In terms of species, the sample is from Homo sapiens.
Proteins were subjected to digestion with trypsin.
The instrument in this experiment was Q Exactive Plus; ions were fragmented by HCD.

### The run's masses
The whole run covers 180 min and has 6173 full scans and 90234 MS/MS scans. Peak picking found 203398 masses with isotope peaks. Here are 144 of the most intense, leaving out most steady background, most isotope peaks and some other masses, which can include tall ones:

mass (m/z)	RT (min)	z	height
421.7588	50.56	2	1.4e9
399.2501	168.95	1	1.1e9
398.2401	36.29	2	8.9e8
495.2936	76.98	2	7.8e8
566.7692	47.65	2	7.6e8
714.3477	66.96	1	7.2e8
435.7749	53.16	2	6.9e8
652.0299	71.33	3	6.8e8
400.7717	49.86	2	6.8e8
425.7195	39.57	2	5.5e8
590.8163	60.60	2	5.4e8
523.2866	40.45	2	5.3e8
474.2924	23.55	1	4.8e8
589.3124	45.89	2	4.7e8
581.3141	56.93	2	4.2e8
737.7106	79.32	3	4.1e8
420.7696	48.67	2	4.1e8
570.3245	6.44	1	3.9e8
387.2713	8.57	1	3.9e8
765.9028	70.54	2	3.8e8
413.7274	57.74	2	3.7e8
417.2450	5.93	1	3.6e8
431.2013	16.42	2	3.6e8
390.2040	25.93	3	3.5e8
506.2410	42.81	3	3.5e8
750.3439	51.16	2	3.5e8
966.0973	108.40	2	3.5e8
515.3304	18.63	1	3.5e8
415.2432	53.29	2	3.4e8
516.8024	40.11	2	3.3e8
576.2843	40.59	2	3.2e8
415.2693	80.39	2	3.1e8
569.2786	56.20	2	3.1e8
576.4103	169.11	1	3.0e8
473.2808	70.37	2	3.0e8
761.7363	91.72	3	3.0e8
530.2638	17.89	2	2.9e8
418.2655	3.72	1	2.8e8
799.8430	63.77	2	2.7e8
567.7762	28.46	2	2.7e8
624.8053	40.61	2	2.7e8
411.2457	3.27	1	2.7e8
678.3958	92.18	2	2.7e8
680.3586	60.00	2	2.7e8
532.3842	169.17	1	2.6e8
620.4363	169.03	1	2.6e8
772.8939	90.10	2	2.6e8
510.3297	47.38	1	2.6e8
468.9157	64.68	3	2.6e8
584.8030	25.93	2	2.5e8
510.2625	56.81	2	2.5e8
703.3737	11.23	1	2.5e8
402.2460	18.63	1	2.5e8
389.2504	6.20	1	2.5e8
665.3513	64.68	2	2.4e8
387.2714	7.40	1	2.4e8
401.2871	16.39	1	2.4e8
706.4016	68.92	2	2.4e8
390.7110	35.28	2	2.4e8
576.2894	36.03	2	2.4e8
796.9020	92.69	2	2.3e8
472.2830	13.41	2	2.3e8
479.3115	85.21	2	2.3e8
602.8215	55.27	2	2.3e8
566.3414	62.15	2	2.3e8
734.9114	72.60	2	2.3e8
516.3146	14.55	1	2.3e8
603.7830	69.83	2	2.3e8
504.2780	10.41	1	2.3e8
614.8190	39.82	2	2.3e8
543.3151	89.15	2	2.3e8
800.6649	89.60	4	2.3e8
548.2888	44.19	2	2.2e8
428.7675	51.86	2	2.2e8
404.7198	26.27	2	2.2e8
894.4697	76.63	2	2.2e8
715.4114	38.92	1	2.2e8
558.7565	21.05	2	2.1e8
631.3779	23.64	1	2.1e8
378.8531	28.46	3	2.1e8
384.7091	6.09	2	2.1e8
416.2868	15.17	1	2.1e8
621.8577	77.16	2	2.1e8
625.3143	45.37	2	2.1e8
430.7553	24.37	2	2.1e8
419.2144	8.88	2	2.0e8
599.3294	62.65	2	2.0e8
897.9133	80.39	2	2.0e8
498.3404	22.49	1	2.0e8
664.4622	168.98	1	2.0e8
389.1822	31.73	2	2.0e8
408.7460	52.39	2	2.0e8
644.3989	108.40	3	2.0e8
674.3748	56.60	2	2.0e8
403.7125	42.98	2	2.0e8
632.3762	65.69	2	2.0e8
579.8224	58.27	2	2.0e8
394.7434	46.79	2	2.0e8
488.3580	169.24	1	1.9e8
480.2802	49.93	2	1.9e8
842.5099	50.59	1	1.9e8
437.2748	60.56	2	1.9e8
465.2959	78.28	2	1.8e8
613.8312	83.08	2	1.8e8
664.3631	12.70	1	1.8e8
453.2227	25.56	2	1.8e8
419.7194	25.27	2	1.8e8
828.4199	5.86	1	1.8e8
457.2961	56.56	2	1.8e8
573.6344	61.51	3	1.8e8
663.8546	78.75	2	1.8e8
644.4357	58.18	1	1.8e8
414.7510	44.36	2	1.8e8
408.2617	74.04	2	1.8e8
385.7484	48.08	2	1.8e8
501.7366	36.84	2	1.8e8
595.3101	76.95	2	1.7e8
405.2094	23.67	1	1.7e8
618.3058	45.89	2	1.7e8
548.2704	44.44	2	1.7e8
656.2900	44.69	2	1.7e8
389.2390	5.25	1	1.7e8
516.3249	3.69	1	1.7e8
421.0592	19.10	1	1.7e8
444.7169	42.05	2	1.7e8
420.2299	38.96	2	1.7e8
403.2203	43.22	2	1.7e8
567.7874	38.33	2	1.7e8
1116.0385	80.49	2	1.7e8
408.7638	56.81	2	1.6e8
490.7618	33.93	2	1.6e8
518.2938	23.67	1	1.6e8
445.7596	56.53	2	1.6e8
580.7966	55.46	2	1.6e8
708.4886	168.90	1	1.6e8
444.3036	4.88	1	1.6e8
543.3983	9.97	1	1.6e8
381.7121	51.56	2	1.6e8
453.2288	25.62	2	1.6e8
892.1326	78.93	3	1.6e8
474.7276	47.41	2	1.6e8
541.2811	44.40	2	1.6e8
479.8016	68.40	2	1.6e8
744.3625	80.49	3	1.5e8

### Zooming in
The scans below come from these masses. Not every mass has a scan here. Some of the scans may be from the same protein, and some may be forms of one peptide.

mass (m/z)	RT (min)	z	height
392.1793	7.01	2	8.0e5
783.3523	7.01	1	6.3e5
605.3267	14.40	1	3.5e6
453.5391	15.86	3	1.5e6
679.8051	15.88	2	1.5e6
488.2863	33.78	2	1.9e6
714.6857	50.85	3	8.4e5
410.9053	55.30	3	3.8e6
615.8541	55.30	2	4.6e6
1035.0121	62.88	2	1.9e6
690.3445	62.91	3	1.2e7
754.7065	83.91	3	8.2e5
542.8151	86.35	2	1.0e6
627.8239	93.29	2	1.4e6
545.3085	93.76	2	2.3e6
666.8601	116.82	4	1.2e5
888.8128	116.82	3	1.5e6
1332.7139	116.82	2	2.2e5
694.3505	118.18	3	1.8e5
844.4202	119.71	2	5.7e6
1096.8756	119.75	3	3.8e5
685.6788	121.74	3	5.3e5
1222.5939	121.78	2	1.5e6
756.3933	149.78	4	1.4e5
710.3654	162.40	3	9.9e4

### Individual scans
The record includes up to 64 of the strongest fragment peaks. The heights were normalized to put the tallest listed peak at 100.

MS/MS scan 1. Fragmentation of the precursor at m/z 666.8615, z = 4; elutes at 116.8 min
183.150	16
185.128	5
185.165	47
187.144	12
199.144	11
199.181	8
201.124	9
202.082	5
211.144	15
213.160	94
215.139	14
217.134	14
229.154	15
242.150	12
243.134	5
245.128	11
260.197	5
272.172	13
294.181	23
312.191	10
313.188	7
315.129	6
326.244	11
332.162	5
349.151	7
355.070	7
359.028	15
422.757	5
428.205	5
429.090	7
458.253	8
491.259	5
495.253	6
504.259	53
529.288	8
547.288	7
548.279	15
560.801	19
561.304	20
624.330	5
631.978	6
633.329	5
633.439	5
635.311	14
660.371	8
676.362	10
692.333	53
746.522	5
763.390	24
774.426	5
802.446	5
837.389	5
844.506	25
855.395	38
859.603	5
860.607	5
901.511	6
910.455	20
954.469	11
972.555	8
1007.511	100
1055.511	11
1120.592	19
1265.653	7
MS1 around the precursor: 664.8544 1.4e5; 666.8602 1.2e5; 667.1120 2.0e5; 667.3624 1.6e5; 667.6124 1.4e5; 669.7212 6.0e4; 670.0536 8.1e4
Assignment: VVSNFILQALQGEPLTVYGSGSQTR (near certain)
Source protein: UDP-glucuronic acid decarboxylase 1 (UXS1, Q8NBZ7)
Peak identities: [(199.144, "b2"), (202.082, "internal-GSG"), (294.181, "internal-PLT-H2O"), (312.191, "internal-PLT"), (313.188, "internal-LQA"), (315.129, "internal-QGE"), (349.151, "internal-SNF"), (428.205, "y8++"), (491.259, "y4"), (547.288, "b5"), (548.279, "y5"), (624.330, "y12-H2O++"), (633.329, "y12++"), (635.311, "y6"), (660.371, "b6"), (692.333, "y7"), (837.389, "y8-H2O"), (855.395, "y8"), (901.511, "b8"), (954.469, "y9"), (972.555, "b9"), (1055.511, "y10"), (1265.653, "y12")]
Probably mixed in: IVLPFSFAWPR [z=2] - b2 213.160, y2 272.172, b3 326.244, y3 458.253, y4 529.288, y5 676.362, y6 763.390, y7 910.455, y8 1007.511, y9 1120.592

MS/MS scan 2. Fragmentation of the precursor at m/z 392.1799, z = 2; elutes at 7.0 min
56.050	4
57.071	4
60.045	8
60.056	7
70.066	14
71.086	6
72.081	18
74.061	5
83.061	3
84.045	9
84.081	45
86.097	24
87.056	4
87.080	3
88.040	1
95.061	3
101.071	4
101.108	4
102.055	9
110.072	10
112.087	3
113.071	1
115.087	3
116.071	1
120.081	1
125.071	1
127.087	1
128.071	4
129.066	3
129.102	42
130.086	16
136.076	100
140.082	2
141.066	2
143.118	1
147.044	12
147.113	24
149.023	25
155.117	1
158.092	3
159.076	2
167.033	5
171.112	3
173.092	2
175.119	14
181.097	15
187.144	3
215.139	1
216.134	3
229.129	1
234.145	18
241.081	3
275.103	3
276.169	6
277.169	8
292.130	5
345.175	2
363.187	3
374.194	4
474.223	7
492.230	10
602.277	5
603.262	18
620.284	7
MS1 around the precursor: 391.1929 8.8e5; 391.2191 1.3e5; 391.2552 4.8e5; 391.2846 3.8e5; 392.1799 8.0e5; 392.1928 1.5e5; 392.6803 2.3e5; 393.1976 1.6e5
Assignment: SFGEESK (very likely)
Source protein: A-kinase anchor protein 9 (AKAP9, Q99996)
Peak identities: [(60.045, "a1"), (84.045, "Imm-E-H2O"), (84.081, "Imm-K-NH3"), (101.108, "Imm-K"), (102.055, "Imm-E"), (120.081, "Imm-F"), (129.102, "y1-H2O"), (130.086, "y1-NH3"), (147.113, "y1"), (216.134, "y2-H2O"), (234.145, "y2"), (292.130, "b3"), (345.175, "y3-H2O"), (363.187, "y3"), (474.223, "y4-H2O"), (492.230, "y4")]

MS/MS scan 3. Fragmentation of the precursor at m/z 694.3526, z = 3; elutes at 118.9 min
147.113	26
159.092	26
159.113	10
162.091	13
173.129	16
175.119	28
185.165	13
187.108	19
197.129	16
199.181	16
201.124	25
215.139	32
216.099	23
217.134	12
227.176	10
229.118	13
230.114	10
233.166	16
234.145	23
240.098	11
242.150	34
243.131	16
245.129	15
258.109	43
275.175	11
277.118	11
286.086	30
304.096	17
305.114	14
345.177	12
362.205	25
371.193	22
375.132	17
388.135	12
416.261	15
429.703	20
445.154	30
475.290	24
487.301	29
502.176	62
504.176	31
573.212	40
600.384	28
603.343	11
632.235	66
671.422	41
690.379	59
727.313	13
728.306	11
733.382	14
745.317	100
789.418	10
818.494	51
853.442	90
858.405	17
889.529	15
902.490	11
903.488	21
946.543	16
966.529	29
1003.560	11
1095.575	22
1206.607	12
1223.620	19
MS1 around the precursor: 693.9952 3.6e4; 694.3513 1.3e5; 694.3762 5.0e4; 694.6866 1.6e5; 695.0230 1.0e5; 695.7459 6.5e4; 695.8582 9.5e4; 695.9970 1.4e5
Assignment: [Acetyl]-NM[Oxidation]AEQIIQEIYSQIQSK (very likely)
Source protein: Transketolase (TKT, P29401)
Peak identities: [(147.113, "y1"), (199.181, "internal-II-CO"), (216.099, "internal-SQ"), (227.176, "internal-II"), (230.114, "internal-EQ-CO"), (234.145, "y2"), (240.098, "b2-CH4SO"), (242.150, "internal-QI"), (258.109, "internal-EQ"), (286.086, "b2-H2O"), (304.096, "b2"), (345.177, "y3-NH3"), (362.205, "y3"), (371.193, "internal-EQI"), (375.132, "b3"), (475.290, "y4"), (504.176, "b4"), (603.343, "y5"), (632.235, "b5"), (690.379, "y6"), (727.313, "b6-H2O"), (745.317, "b6"), (789.418, "y13++"), (853.442, "y7"), (858.405, "b7"), (966.529, "y8"), (1095.575, "y9"), (1206.607, "y10-NH3"), (1223.620, "y10")]

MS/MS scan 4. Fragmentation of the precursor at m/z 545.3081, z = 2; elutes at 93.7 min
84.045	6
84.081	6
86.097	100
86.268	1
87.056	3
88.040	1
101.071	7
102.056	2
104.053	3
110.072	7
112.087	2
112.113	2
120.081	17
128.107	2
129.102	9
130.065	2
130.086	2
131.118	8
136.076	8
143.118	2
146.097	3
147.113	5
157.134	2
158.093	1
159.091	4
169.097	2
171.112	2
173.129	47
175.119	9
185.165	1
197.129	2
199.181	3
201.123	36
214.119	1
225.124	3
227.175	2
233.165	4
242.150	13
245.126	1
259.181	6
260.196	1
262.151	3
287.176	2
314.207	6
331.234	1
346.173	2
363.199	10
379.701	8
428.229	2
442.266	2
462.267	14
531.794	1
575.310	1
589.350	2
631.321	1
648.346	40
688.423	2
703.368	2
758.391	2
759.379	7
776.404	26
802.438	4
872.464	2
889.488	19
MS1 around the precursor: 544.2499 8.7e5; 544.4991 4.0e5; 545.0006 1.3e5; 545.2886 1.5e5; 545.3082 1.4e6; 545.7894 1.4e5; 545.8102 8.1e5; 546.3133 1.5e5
Assignment: SLLQWVTSR (near certain)
Source protein: Protein farnesyltransferase subunit beta (FNTB, P49356)
Peak identities: [(84.045, "Imm-Q-NH3"), (86.097, "Imm-L/I"), (101.071, "Imm-Q"), (112.087, "Imm-R-NH3"), (158.093, "y1-NH3"), (159.091, "Imm-W"), (173.129, "a2"), (175.119, "y1"), (199.181, "internal-LL-CO"), (201.123, "b2"), (227.175, "internal-LL"), (242.150, "internal-LQ"), (245.126, "y2-NH3"), (262.151, "y2"), (314.207, "b3"), (346.173, "y3-NH3"), (363.199, "y3"), (379.701, "y6-H2O++"), (428.229, "internal-LQW"), (442.266, "b4"), (462.267, "y4"), (631.321, "y5-NH3"), (648.346, "y5"), (758.391, "y6-H2O"), (759.379, "y6-NH3"), (776.404, "y6"), (872.464, "y7-NH3"), (889.488, "y7")]

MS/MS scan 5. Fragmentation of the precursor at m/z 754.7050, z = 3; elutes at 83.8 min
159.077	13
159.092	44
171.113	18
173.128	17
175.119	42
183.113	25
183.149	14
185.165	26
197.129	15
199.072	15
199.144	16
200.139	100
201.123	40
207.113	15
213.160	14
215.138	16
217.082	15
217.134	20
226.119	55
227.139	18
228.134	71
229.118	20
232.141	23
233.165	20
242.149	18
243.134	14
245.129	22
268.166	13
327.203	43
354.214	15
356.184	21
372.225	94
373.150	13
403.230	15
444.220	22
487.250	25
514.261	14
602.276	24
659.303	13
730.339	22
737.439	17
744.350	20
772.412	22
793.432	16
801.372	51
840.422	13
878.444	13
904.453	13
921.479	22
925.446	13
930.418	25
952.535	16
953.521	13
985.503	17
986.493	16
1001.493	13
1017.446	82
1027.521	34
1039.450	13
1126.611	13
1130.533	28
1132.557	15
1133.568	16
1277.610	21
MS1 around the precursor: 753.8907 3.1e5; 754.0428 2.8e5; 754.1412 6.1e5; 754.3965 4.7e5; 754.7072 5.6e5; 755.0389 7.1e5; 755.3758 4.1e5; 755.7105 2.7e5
Assignment: NLVGSGSEIQFLSEAQDDPQK (near certain)
Source protein: UDP-glucuronic acid decarboxylase 1 (UXS1, Q8NBZ7)
Peak identities: [(173.128, "internal-LS-CO"), (183.113, "internal-LS-H2O"), (185.165, "internal-LV-CO"), (199.072, "internal-SE-H2O"), (200.139, "a2"), (201.123, "internal-LS"), (213.160, "internal-LV"), (215.138, "internal-EI-CO"), (217.082, "internal-SE"), (226.119, "internal-PQ"), (228.134, "b2"), (242.149, "internal-IQ"), (243.134, "internal-EI"), (327.203, "b3"), (354.214, "y3-H2O"), (372.225, "y3"), (487.250, "y4"), (602.276, "y5"), (730.339, "y6"), (744.350, "b8"), (801.372, "y7"), (840.422, "b9-NH3"), (930.418, "y8"), (985.503, "b10"), (1017.446, "y9"), (1130.533, "y10"), (1132.557, "b11"), (1133.568, "b11 isotope"), (1277.610, "y11")]

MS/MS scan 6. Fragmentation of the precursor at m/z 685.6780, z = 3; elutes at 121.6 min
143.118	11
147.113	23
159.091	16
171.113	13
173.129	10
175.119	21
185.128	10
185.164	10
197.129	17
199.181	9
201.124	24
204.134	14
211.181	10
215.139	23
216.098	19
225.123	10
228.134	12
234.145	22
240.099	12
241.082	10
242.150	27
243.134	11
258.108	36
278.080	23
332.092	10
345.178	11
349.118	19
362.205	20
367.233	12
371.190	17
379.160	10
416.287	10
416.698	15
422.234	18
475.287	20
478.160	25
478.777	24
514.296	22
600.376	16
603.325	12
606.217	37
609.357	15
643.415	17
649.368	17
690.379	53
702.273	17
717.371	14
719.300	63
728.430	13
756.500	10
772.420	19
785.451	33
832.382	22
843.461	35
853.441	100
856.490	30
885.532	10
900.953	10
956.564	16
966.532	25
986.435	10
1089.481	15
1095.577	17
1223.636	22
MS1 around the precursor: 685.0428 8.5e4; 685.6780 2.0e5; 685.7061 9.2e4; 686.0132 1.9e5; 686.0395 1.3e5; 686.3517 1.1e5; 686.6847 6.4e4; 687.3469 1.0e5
Against scan 3, this peptide measures about 26.02 Da lighter. Shared peaks include scan 3's y2, y3, y4, y6, y7, y8, y9 and y10. Shifted by that mass: scan 3's b2 to 278.080, b3 to 349.118, b4 to 478.160, b5 to 606.217, b6 to 719.300.
Assignment: NM[Dioxidation]AEQIIQEIYSQIQSK (very likely)
Source protein: Transketolase (TKT, P29401)
Peak identities: [(147.113, "y1"), (215.139, "internal-EI-CO"), (216.098, "internal-SQ"), (225.123, "internal-EI-H2O"), (234.145, "y2"), (240.099, "internal-EQ-H2O"), (242.150, "internal-QI"), (243.134, "internal-EI"), (258.108, "internal-EQ"), (278.080, "b2"), (332.092, "b3-NH3"), (345.178, "y3-NH3"), (349.118, "b3"), (362.205, "y3"), (371.190, "internal-EQI"), (379.160, "internal-YSQ"), (475.287, "y4"), (478.160, "b4"), (606.217, "b5"), (690.379, "y6"), (702.273, "b6-NH3"), (719.300, "b6"), (832.382, "b7"), (853.441, "y7"), (966.532, "y8"), (1089.481, "b9"), (1095.577, "y9"), (1223.636, "y10")]

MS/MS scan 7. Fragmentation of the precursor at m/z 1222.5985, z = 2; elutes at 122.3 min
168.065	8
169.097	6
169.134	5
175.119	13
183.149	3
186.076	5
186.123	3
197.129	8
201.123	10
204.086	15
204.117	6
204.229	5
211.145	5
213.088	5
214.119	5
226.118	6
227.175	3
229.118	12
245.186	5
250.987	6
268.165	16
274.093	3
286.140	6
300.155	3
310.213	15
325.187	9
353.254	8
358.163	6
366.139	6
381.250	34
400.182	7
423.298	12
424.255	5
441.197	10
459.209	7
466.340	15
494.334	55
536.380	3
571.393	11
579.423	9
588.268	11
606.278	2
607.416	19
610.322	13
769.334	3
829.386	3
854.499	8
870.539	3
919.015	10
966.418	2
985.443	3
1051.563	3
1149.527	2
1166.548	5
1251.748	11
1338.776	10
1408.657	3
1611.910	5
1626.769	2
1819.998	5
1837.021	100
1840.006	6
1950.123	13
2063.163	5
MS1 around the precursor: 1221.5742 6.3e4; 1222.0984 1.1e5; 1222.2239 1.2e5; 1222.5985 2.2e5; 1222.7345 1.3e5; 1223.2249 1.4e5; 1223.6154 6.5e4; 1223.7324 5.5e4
Assignment: no confident match
Seems to contain ions of: APVIIIPQSSVSPNAVIADLGLIR [z=2] - b2 169.097, y1 175.119, b3 268.165, b4 381.250, b5 494.334, y5 571.393, b6 607.416, y8 870.539, y12 1251.748, y13 1338.776, y16 1611.910, y18 1837.021

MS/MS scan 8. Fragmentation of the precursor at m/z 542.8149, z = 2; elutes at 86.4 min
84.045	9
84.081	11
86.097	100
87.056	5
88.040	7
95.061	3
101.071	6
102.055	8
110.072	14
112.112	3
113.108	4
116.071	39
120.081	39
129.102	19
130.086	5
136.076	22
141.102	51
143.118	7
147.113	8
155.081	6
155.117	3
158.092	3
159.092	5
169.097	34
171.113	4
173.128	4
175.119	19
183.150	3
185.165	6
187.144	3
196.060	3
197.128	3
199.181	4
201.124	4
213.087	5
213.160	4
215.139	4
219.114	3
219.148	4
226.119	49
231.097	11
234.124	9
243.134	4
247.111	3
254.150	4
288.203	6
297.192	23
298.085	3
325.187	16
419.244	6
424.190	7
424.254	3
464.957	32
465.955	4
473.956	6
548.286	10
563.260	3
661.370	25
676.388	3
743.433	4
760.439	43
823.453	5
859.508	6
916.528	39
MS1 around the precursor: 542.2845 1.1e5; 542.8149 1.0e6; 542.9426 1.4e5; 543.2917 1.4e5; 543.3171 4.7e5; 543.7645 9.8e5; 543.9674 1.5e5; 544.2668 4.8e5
Assignment: [Delta:H(2)C(2)]-AAGVVLEMIR (very likely)
Source protein: RuvB-like 2 (RUVBL2, Q9Y230)
Peak identities: [(84.045, "Imm-E-H2O"), (86.097, "Imm-L/I"), (102.055, "Imm-E"), (141.102, "a2"), (158.092, "y1-NH3"), (169.097, "b2"), (175.119, "y1"), (185.165, "internal-VL-CO"), (213.160, "internal-VL"), (215.139, "internal-LE-CO"), (226.119, "b3"), (243.134, "internal-LE"), (288.203, "y2"), (297.192, "a4"), (325.187, "b4"), (419.244, "y3"), (424.254, "b5"), (548.286, "y4"), (661.370, "y5"), (760.439, "y6"), (859.508, "y7"), (916.528, "y8")]

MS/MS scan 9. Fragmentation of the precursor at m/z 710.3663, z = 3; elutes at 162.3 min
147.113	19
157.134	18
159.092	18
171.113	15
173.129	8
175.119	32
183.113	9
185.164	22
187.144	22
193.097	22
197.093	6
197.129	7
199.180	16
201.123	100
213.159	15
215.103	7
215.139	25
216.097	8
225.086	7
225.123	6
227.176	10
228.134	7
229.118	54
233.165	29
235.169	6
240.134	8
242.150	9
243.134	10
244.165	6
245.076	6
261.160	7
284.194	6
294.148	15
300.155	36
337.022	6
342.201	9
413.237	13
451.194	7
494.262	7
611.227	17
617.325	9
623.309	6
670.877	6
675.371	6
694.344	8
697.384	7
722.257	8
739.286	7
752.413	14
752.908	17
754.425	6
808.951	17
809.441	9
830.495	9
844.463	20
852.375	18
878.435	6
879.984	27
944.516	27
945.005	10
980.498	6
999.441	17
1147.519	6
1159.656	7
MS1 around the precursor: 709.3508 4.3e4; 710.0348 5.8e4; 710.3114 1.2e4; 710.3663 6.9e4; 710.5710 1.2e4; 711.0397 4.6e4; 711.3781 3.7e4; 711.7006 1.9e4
Assignment: DIALLDLINFFIQC[Carbamidomethyl]SGC[Carbamidomethyl]K picked at isotope +2 (very likely)
Source protein: Cohesin subunit SA-2 (STAG2, Q8N3U4)
Peak identities: [(147.113, "y1"), (201.123, "a2"), (229.118, "b2"), (300.155, "b3"), (342.201, "internal-LLD"), (413.237, "b4"), (451.194, "y4"), (611.227, "y5"), (722.257, "y6-NH3"), (739.286, "y6"), (754.425, "b7"), (852.375, "y7"), (999.441, "y8")]

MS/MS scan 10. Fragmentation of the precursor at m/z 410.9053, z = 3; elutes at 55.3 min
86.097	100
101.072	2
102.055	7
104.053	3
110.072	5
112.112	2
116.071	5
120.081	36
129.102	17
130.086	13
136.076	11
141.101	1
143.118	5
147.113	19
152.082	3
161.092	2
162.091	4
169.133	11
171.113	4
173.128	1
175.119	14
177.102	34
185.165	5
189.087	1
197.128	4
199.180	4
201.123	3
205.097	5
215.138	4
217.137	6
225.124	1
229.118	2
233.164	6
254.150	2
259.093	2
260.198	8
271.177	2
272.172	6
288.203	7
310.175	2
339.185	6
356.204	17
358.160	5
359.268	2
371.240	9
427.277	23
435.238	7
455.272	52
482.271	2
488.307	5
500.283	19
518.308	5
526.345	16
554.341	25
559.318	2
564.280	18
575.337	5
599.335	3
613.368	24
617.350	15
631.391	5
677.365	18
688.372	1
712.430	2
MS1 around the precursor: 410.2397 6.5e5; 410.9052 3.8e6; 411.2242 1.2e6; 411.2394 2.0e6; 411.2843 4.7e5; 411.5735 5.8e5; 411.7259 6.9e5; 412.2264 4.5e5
Assignment: RAAGVVLEM[Oxidation]IR (near certain)
Source protein: RuvB-like 2 (RUVBL2, Q9Y230)
Peak identities: [(86.097, "Imm-L/I"), (102.055, "Imm-E"), (104.053, "Imm-M"), (175.119, "y1"), (271.177, "y2-NH3"), (288.203, "y2"), (339.185, "y5++"), (356.204, "b4"), (371.240, "y3-CH4SO"), (427.277, "a5"), (435.238, "y3"), (455.272, "b5"), (500.283, "y4-CH4SO"), (526.345, "a6"), (554.341, "b6"), (564.280, "y4"), (613.368, "y5-CH4SO"), (677.365, "y5"), (712.430, "y6-CH4SO")]

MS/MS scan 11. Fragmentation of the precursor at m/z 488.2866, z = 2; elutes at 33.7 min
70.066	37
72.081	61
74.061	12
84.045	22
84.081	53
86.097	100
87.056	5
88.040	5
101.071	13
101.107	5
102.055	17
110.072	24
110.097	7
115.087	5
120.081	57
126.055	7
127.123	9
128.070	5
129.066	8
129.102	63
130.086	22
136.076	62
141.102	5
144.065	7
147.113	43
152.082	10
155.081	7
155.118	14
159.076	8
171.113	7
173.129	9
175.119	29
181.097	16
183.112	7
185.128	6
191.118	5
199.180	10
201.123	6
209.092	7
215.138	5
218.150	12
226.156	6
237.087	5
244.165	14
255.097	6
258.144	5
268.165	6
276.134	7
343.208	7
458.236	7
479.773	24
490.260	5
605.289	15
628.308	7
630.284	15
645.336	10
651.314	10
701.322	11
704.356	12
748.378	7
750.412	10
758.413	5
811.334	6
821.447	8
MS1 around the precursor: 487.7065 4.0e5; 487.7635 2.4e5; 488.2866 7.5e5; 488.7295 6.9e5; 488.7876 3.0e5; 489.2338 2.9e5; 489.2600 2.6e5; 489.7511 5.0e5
Assignment: [Delta:H(2)C(2)]-KAYGQALAK (likely)
Source protein: Transketolase (TKT, P29401), if the peptide is right
Peak identities: [(84.045, "Imm-Q-NH3"), (84.081, "Imm-K-NH3"), (86.097, "Imm-L/I"), (101.071, "Imm-Q"), (101.107, "Imm-K"), (127.123, "a1"), (129.102, "y1-H2O"), (130.086, "y1-NH3"), (136.076, "Imm-Y"), (147.113, "y1"), (155.118, "b1"), (201.123, "y2-NH3"), (218.150, "y2"), (226.156, "b2"), (479.773, "p-NH3++"), (628.308, "b6-NH3"), (645.336, "b6"), (750.412, "y7"), (758.413, "b7"), (821.447, "y8")]

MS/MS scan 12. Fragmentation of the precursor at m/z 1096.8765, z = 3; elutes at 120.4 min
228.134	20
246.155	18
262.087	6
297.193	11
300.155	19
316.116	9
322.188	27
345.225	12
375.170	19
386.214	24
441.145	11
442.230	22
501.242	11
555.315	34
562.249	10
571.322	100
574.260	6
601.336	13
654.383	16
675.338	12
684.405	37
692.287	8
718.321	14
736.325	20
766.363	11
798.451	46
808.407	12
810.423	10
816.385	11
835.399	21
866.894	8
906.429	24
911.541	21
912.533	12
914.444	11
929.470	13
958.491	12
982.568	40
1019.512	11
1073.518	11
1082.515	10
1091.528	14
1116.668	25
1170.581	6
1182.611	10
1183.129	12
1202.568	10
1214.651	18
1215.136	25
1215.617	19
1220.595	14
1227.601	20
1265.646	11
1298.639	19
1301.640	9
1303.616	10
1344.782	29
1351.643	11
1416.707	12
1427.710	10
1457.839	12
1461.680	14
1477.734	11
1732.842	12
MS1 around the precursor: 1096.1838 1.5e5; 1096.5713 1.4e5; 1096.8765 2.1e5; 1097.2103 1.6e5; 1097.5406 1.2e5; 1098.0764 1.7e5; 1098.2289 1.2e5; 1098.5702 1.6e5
Assignment: TAIAM[Dioxidation]GMAQALGPDTPFTAIAGSEIFSLEMSK (long shot); alternatively TAIAMGM[Dioxidation]AQALGPDTPFTAIAGSEIFSLEMSK (long shot)
Source protein: RuvB-like 2 (RUVBL2, Q9Y230), if the peptide is right
Peak identities, assuming the first: [(1073.518, "b11-H2O"), (1091.528, "b11"), (1170.581, "y10"), (1182.611, "y23-H2O++"), (1227.601, "y11"), (1298.639, "y12"), (1461.680, "b15")]

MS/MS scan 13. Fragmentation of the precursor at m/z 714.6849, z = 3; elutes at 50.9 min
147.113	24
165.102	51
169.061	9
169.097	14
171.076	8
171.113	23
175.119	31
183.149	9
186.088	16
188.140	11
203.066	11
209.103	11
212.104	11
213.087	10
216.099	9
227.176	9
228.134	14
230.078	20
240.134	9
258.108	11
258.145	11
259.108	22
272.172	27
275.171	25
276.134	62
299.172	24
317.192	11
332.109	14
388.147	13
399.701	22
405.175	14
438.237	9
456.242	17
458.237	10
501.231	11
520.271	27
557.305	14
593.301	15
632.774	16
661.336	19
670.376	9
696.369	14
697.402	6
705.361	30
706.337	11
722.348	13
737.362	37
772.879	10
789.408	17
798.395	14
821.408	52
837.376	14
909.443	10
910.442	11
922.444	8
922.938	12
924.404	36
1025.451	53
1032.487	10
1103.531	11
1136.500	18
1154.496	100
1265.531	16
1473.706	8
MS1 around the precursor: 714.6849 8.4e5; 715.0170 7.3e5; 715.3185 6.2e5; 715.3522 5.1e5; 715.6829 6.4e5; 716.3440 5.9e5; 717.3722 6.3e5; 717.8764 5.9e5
Assignment: LGQSDPAPLQH[Carbamidomethyl]QM[Oxidation]DIYQK (long shot)
Source protein: Transketolase (TKT, P29401), if the peptide is right
Peak identities: [(147.113, "y1"), (171.113, "b2"), (258.145, "y2-NH3"), (275.171, "y2"), (299.172, "b3"), (388.147, "internal-GQSD"), (438.237, "y3"), (501.231, "b5"), (705.361, "y11-CH4SO++"), (737.362, "y11++"), (772.879, "y12++"), (789.408, "y13-CH4SO++"), (821.408, "y13++"), (922.444, "y15++"), (922.938, "y15++ isotope"), (1473.706, "y11")]

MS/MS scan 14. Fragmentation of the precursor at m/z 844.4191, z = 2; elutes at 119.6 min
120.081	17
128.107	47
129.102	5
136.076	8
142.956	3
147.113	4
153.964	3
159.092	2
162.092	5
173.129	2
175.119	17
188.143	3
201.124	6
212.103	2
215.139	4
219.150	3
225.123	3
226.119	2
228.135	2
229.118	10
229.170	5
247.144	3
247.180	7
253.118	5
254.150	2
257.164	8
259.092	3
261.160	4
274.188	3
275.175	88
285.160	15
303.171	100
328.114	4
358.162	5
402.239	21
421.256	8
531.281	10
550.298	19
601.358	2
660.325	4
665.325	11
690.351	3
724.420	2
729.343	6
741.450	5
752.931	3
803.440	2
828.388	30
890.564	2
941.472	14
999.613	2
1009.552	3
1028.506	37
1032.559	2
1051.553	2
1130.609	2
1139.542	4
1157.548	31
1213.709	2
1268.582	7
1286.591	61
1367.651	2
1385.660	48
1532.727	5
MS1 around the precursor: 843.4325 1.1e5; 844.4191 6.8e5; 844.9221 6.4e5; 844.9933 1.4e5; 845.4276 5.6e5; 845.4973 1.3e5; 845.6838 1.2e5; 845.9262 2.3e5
Assignment: none found

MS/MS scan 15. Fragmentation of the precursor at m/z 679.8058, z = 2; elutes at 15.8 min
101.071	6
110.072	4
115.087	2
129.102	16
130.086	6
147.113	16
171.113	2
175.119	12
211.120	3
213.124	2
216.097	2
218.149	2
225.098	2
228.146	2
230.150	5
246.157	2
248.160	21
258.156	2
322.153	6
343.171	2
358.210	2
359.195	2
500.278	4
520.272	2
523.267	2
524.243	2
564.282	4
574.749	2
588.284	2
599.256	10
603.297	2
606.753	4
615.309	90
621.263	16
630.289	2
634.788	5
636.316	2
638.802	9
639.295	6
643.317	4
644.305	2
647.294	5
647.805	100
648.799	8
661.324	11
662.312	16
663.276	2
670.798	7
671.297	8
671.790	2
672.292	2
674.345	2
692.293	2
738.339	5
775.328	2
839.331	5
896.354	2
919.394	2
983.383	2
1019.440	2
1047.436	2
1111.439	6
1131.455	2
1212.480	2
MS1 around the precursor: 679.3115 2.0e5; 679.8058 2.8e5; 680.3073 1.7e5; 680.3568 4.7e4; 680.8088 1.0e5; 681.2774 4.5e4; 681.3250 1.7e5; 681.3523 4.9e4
Assignment: ARDYDAM[Oxidation]GSQTK (near certain)
Source protein: RuvB-like 2 (RUVBL2, Q9Y230)
Peak identities: [(101.071, "Imm-Q"), (129.102, "y1-H2O"), (130.086, "y1-NH3"), (147.113, "y1"), (211.120, "b2-NH3"), (228.146, "b2"), (230.150, "y2-H2O"), (248.160, "y2"), (343.171, "b3"), (358.210, "y3-H2O"), (359.195, "y3-NH3"), (520.272, "y5"), (606.753, "b11++"), (621.263, "b5"), (647.805, "p-CH4SO++"), (670.798, "p-H2O++"), (671.297, "p-NH3++"), (674.345, "y7-CH4SO"), (692.293, "b6"), (738.339, "y7"), (775.328, "b7-CH4SO"), (839.331, "b7"), (896.354, "b8"), (983.383, "b9"), (1111.439, "b10"), (1131.455, "y10"), (1212.480, "b11")]

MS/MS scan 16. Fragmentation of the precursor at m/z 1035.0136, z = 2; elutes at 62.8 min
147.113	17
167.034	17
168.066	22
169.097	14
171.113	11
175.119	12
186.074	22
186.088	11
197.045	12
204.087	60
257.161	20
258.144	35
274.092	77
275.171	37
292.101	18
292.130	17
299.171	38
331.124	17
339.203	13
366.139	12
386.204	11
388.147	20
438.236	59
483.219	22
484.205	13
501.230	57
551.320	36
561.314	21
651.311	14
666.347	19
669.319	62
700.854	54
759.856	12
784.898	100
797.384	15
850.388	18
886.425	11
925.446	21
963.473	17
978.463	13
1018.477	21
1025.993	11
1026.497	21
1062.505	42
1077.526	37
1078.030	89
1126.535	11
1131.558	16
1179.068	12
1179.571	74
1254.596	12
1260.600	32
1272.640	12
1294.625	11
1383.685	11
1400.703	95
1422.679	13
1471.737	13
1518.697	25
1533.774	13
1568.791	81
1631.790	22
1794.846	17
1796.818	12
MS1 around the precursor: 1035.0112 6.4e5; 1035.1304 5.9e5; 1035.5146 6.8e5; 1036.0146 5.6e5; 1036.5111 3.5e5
Assignment: LGQSDPAPLQHQMDIYQK (near certain)
Source protein: Transketolase (TKT, P29401)
Peak identities: [(147.113, "y1"), (169.097, "internal-PA"), (171.113, "b2"), (186.088, "internal-GQ"), (257.161, "y2-H2O"), (258.144, "y2-NH3"), (275.171, "y2"), (292.130, "internal-YQ"), (299.171, "b3"), (331.124, "internal-QSD"), (339.203, "internal-PLQ"), (386.204, "b4"), (388.147, "internal-GQSD"), (438.236, "y3"), (483.219, "b5-H2O"), (484.205, "b5-NH3"), (501.230, "b5"), (551.320, "y4"), (651.311, "b7-H2O"), (666.347, "y5"), (669.319, "b7"), (700.854, "y11++"), (759.856, "b14++"), (784.898, "y13++"), (797.384, "y6"), (925.446, "y7"), (978.463, "y17++"), (1026.497, "p-NH3++"), (1062.505, "y8"), (1272.640, "b12"), (1383.685, "y11-NH3"), (1400.703, "y11"), (1471.737, "y12"), (1518.697, "b14"), (1568.791, "y13"), (1631.790, "b15"), (1794.846, "b16")]

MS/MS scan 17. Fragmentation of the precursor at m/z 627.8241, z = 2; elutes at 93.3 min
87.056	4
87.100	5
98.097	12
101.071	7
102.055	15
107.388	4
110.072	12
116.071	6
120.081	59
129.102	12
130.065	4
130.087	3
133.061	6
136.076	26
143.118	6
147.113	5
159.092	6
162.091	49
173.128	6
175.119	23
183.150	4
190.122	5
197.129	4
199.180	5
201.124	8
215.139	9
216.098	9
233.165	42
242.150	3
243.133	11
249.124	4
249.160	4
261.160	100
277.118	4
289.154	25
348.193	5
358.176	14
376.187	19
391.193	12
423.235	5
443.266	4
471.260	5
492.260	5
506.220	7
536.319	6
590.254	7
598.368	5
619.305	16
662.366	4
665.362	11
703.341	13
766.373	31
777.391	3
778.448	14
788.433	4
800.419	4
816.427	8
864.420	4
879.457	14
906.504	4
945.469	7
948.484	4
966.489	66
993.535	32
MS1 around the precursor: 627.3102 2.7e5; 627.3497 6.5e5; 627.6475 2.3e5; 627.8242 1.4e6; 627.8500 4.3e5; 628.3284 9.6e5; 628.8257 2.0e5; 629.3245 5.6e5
Assignment: [Delta:H(2)C(2)]-VYSLFLDESR (likely)
Source protein: RuvB-like 2 (RUVBL2, Q9Y230), if the peptide is right
Peak identities: [(98.097, "a1"), (102.055, "Imm-E"), (120.081, "Imm-F"), (136.076, "Imm-Y"), (173.128, "internal-SL-CO"), (175.119, "y1"), (201.124, "internal-SL"), (261.160, "a2"), (289.154, "b2"), (348.193, "a3"), (358.176, "b3-H2O"), (376.187, "b3"), (391.193, "y3"), (471.260, "b4-H2O"), (506.220, "y4"), (619.305, "y5"), (766.373, "y6"), (879.457, "y7"), (948.484, "y8-H2O"), (966.489, "y8")]

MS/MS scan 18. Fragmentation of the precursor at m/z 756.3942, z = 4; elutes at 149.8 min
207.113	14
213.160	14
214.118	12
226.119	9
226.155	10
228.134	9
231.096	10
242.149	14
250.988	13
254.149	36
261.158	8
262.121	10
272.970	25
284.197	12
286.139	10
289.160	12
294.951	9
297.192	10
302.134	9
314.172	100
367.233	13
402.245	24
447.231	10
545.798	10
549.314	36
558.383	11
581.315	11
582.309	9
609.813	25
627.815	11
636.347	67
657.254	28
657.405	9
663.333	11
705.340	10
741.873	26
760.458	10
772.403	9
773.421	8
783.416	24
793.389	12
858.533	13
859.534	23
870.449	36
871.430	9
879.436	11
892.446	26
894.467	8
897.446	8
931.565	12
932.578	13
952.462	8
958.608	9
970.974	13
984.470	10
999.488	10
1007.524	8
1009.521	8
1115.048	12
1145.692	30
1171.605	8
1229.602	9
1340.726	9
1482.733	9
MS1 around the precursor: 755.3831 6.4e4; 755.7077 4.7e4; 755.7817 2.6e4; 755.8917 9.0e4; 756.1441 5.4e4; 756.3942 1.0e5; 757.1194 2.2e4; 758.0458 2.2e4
Assignment: AEIIPGVLFIDEVHM[Oxidation]LDIESFSFLNR picked at isotope +2 (very likely)
Source protein: RuvB-like 2 (RUVBL2, Q9Y230)
Peak identities: [(254.149, "internal-PGV"), (289.160, "y2"), (314.172, "b3"), (367.233, "internal-IPGV"), (402.245, "y3"), (549.314, "y4"), (636.347, "y5"), (783.416, "y6"), (870.449, "y7"), (952.462, "y16-CH4SO++"), (984.470, "y16++"), (999.488, "y8"), (1007.524, "p+++")]

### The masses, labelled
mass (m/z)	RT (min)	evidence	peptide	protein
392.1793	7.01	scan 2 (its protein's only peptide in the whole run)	SFGEESK	AKAP9 (rests on one peptide)
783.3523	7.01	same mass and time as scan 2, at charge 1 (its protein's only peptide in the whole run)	SFGEESK	AKAP9 (rests on one peptide)
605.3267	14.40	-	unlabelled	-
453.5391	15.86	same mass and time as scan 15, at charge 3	ARDYDAM[Oxidation]GSQTK	RUVBL2
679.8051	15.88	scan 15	ARDYDAM[Oxidation]GSQTK	RUVBL2
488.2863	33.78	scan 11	[Delta:H(2)C(2)]-KAYGQALAK (uncertain)	TKT, if the peptide is right
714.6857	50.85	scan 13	LGQSDPAPLQH[Carbamidomethyl]QM[Oxidation]DIYQK (only a guess)	TKT, if the peptide is right
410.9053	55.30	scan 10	RAAGVVLEM[Oxidation]IR	RUVBL2
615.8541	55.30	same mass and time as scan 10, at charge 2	RAAGVVLEM[Oxidation]IR	RUVBL2
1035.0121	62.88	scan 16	LGQSDPAPLQHQMDIYQK	TKT
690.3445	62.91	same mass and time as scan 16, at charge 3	LGQSDPAPLQHQMDIYQK	TKT
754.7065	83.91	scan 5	NLVGSGSEIQFLSEAQDDPQK	UXS1
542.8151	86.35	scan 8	[Delta:H(2)C(2)]-AAGVVLEMIR	RUVBL2
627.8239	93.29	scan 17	[Delta:H(2)C(2)]-VYSLFLDESR (uncertain)	RUVBL2, if the peptide is right
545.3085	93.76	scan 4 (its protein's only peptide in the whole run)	SLLQWVTSR	FNTB (rests on one peptide)
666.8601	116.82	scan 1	VVSNFILQALQGEPLTVYGSGSQTR	UXS1
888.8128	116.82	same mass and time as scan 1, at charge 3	VVSNFILQALQGEPLTVYGSGSQTR	UXS1
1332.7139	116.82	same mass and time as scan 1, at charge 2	VVSNFILQALQGEPLTVYGSGSQTR	UXS1
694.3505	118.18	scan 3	[Acetyl]-NM[Oxidation]AEQIIQEIYSQIQSK	TKT
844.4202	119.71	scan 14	unlabelled	-
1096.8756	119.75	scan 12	TAIAM[Dioxidation]GMAQALGPDTPFTAIAGSEIFSLEMSK (only a guess)	RUVBL2, if the peptide is right
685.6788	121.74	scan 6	NM[Dioxidation]AEQIIQEIYSQIQSK	TKT
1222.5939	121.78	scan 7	unlabelled	-
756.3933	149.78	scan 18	AEIIPGVLFIDEVHM[Oxidation]LDIESFSFLNR picked at isotope +2	RUVBL2
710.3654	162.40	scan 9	DIALLDLINFFIQC[Carbamidomethyl]SGC[Carbamidomethyl]K picked at isotope +2	STAG2

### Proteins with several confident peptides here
- Scans 1 and 5: 2 peptides of UDP-glucuronic acid decarboxylase 1 (UXS1, Q8NBZ7). These scans cover residues 273-297 and 340-360 of its 420 residues.
- Scans 3, 6 and 16: 2 peptides of Transketolase (TKT, P29401). These scans cover residues 187-204 and 265-281 of its 623 residues. Scans 11 and 13 may belong here too.
- Scans 8, 10, 15 and 18: 4 peptides of RuvB-like 2 (RUVBL2, Q9Y230). These scans cover residues 54-64, 212-223 and 289-314 of its 463 residues. Scans 12 and 17 may belong here too.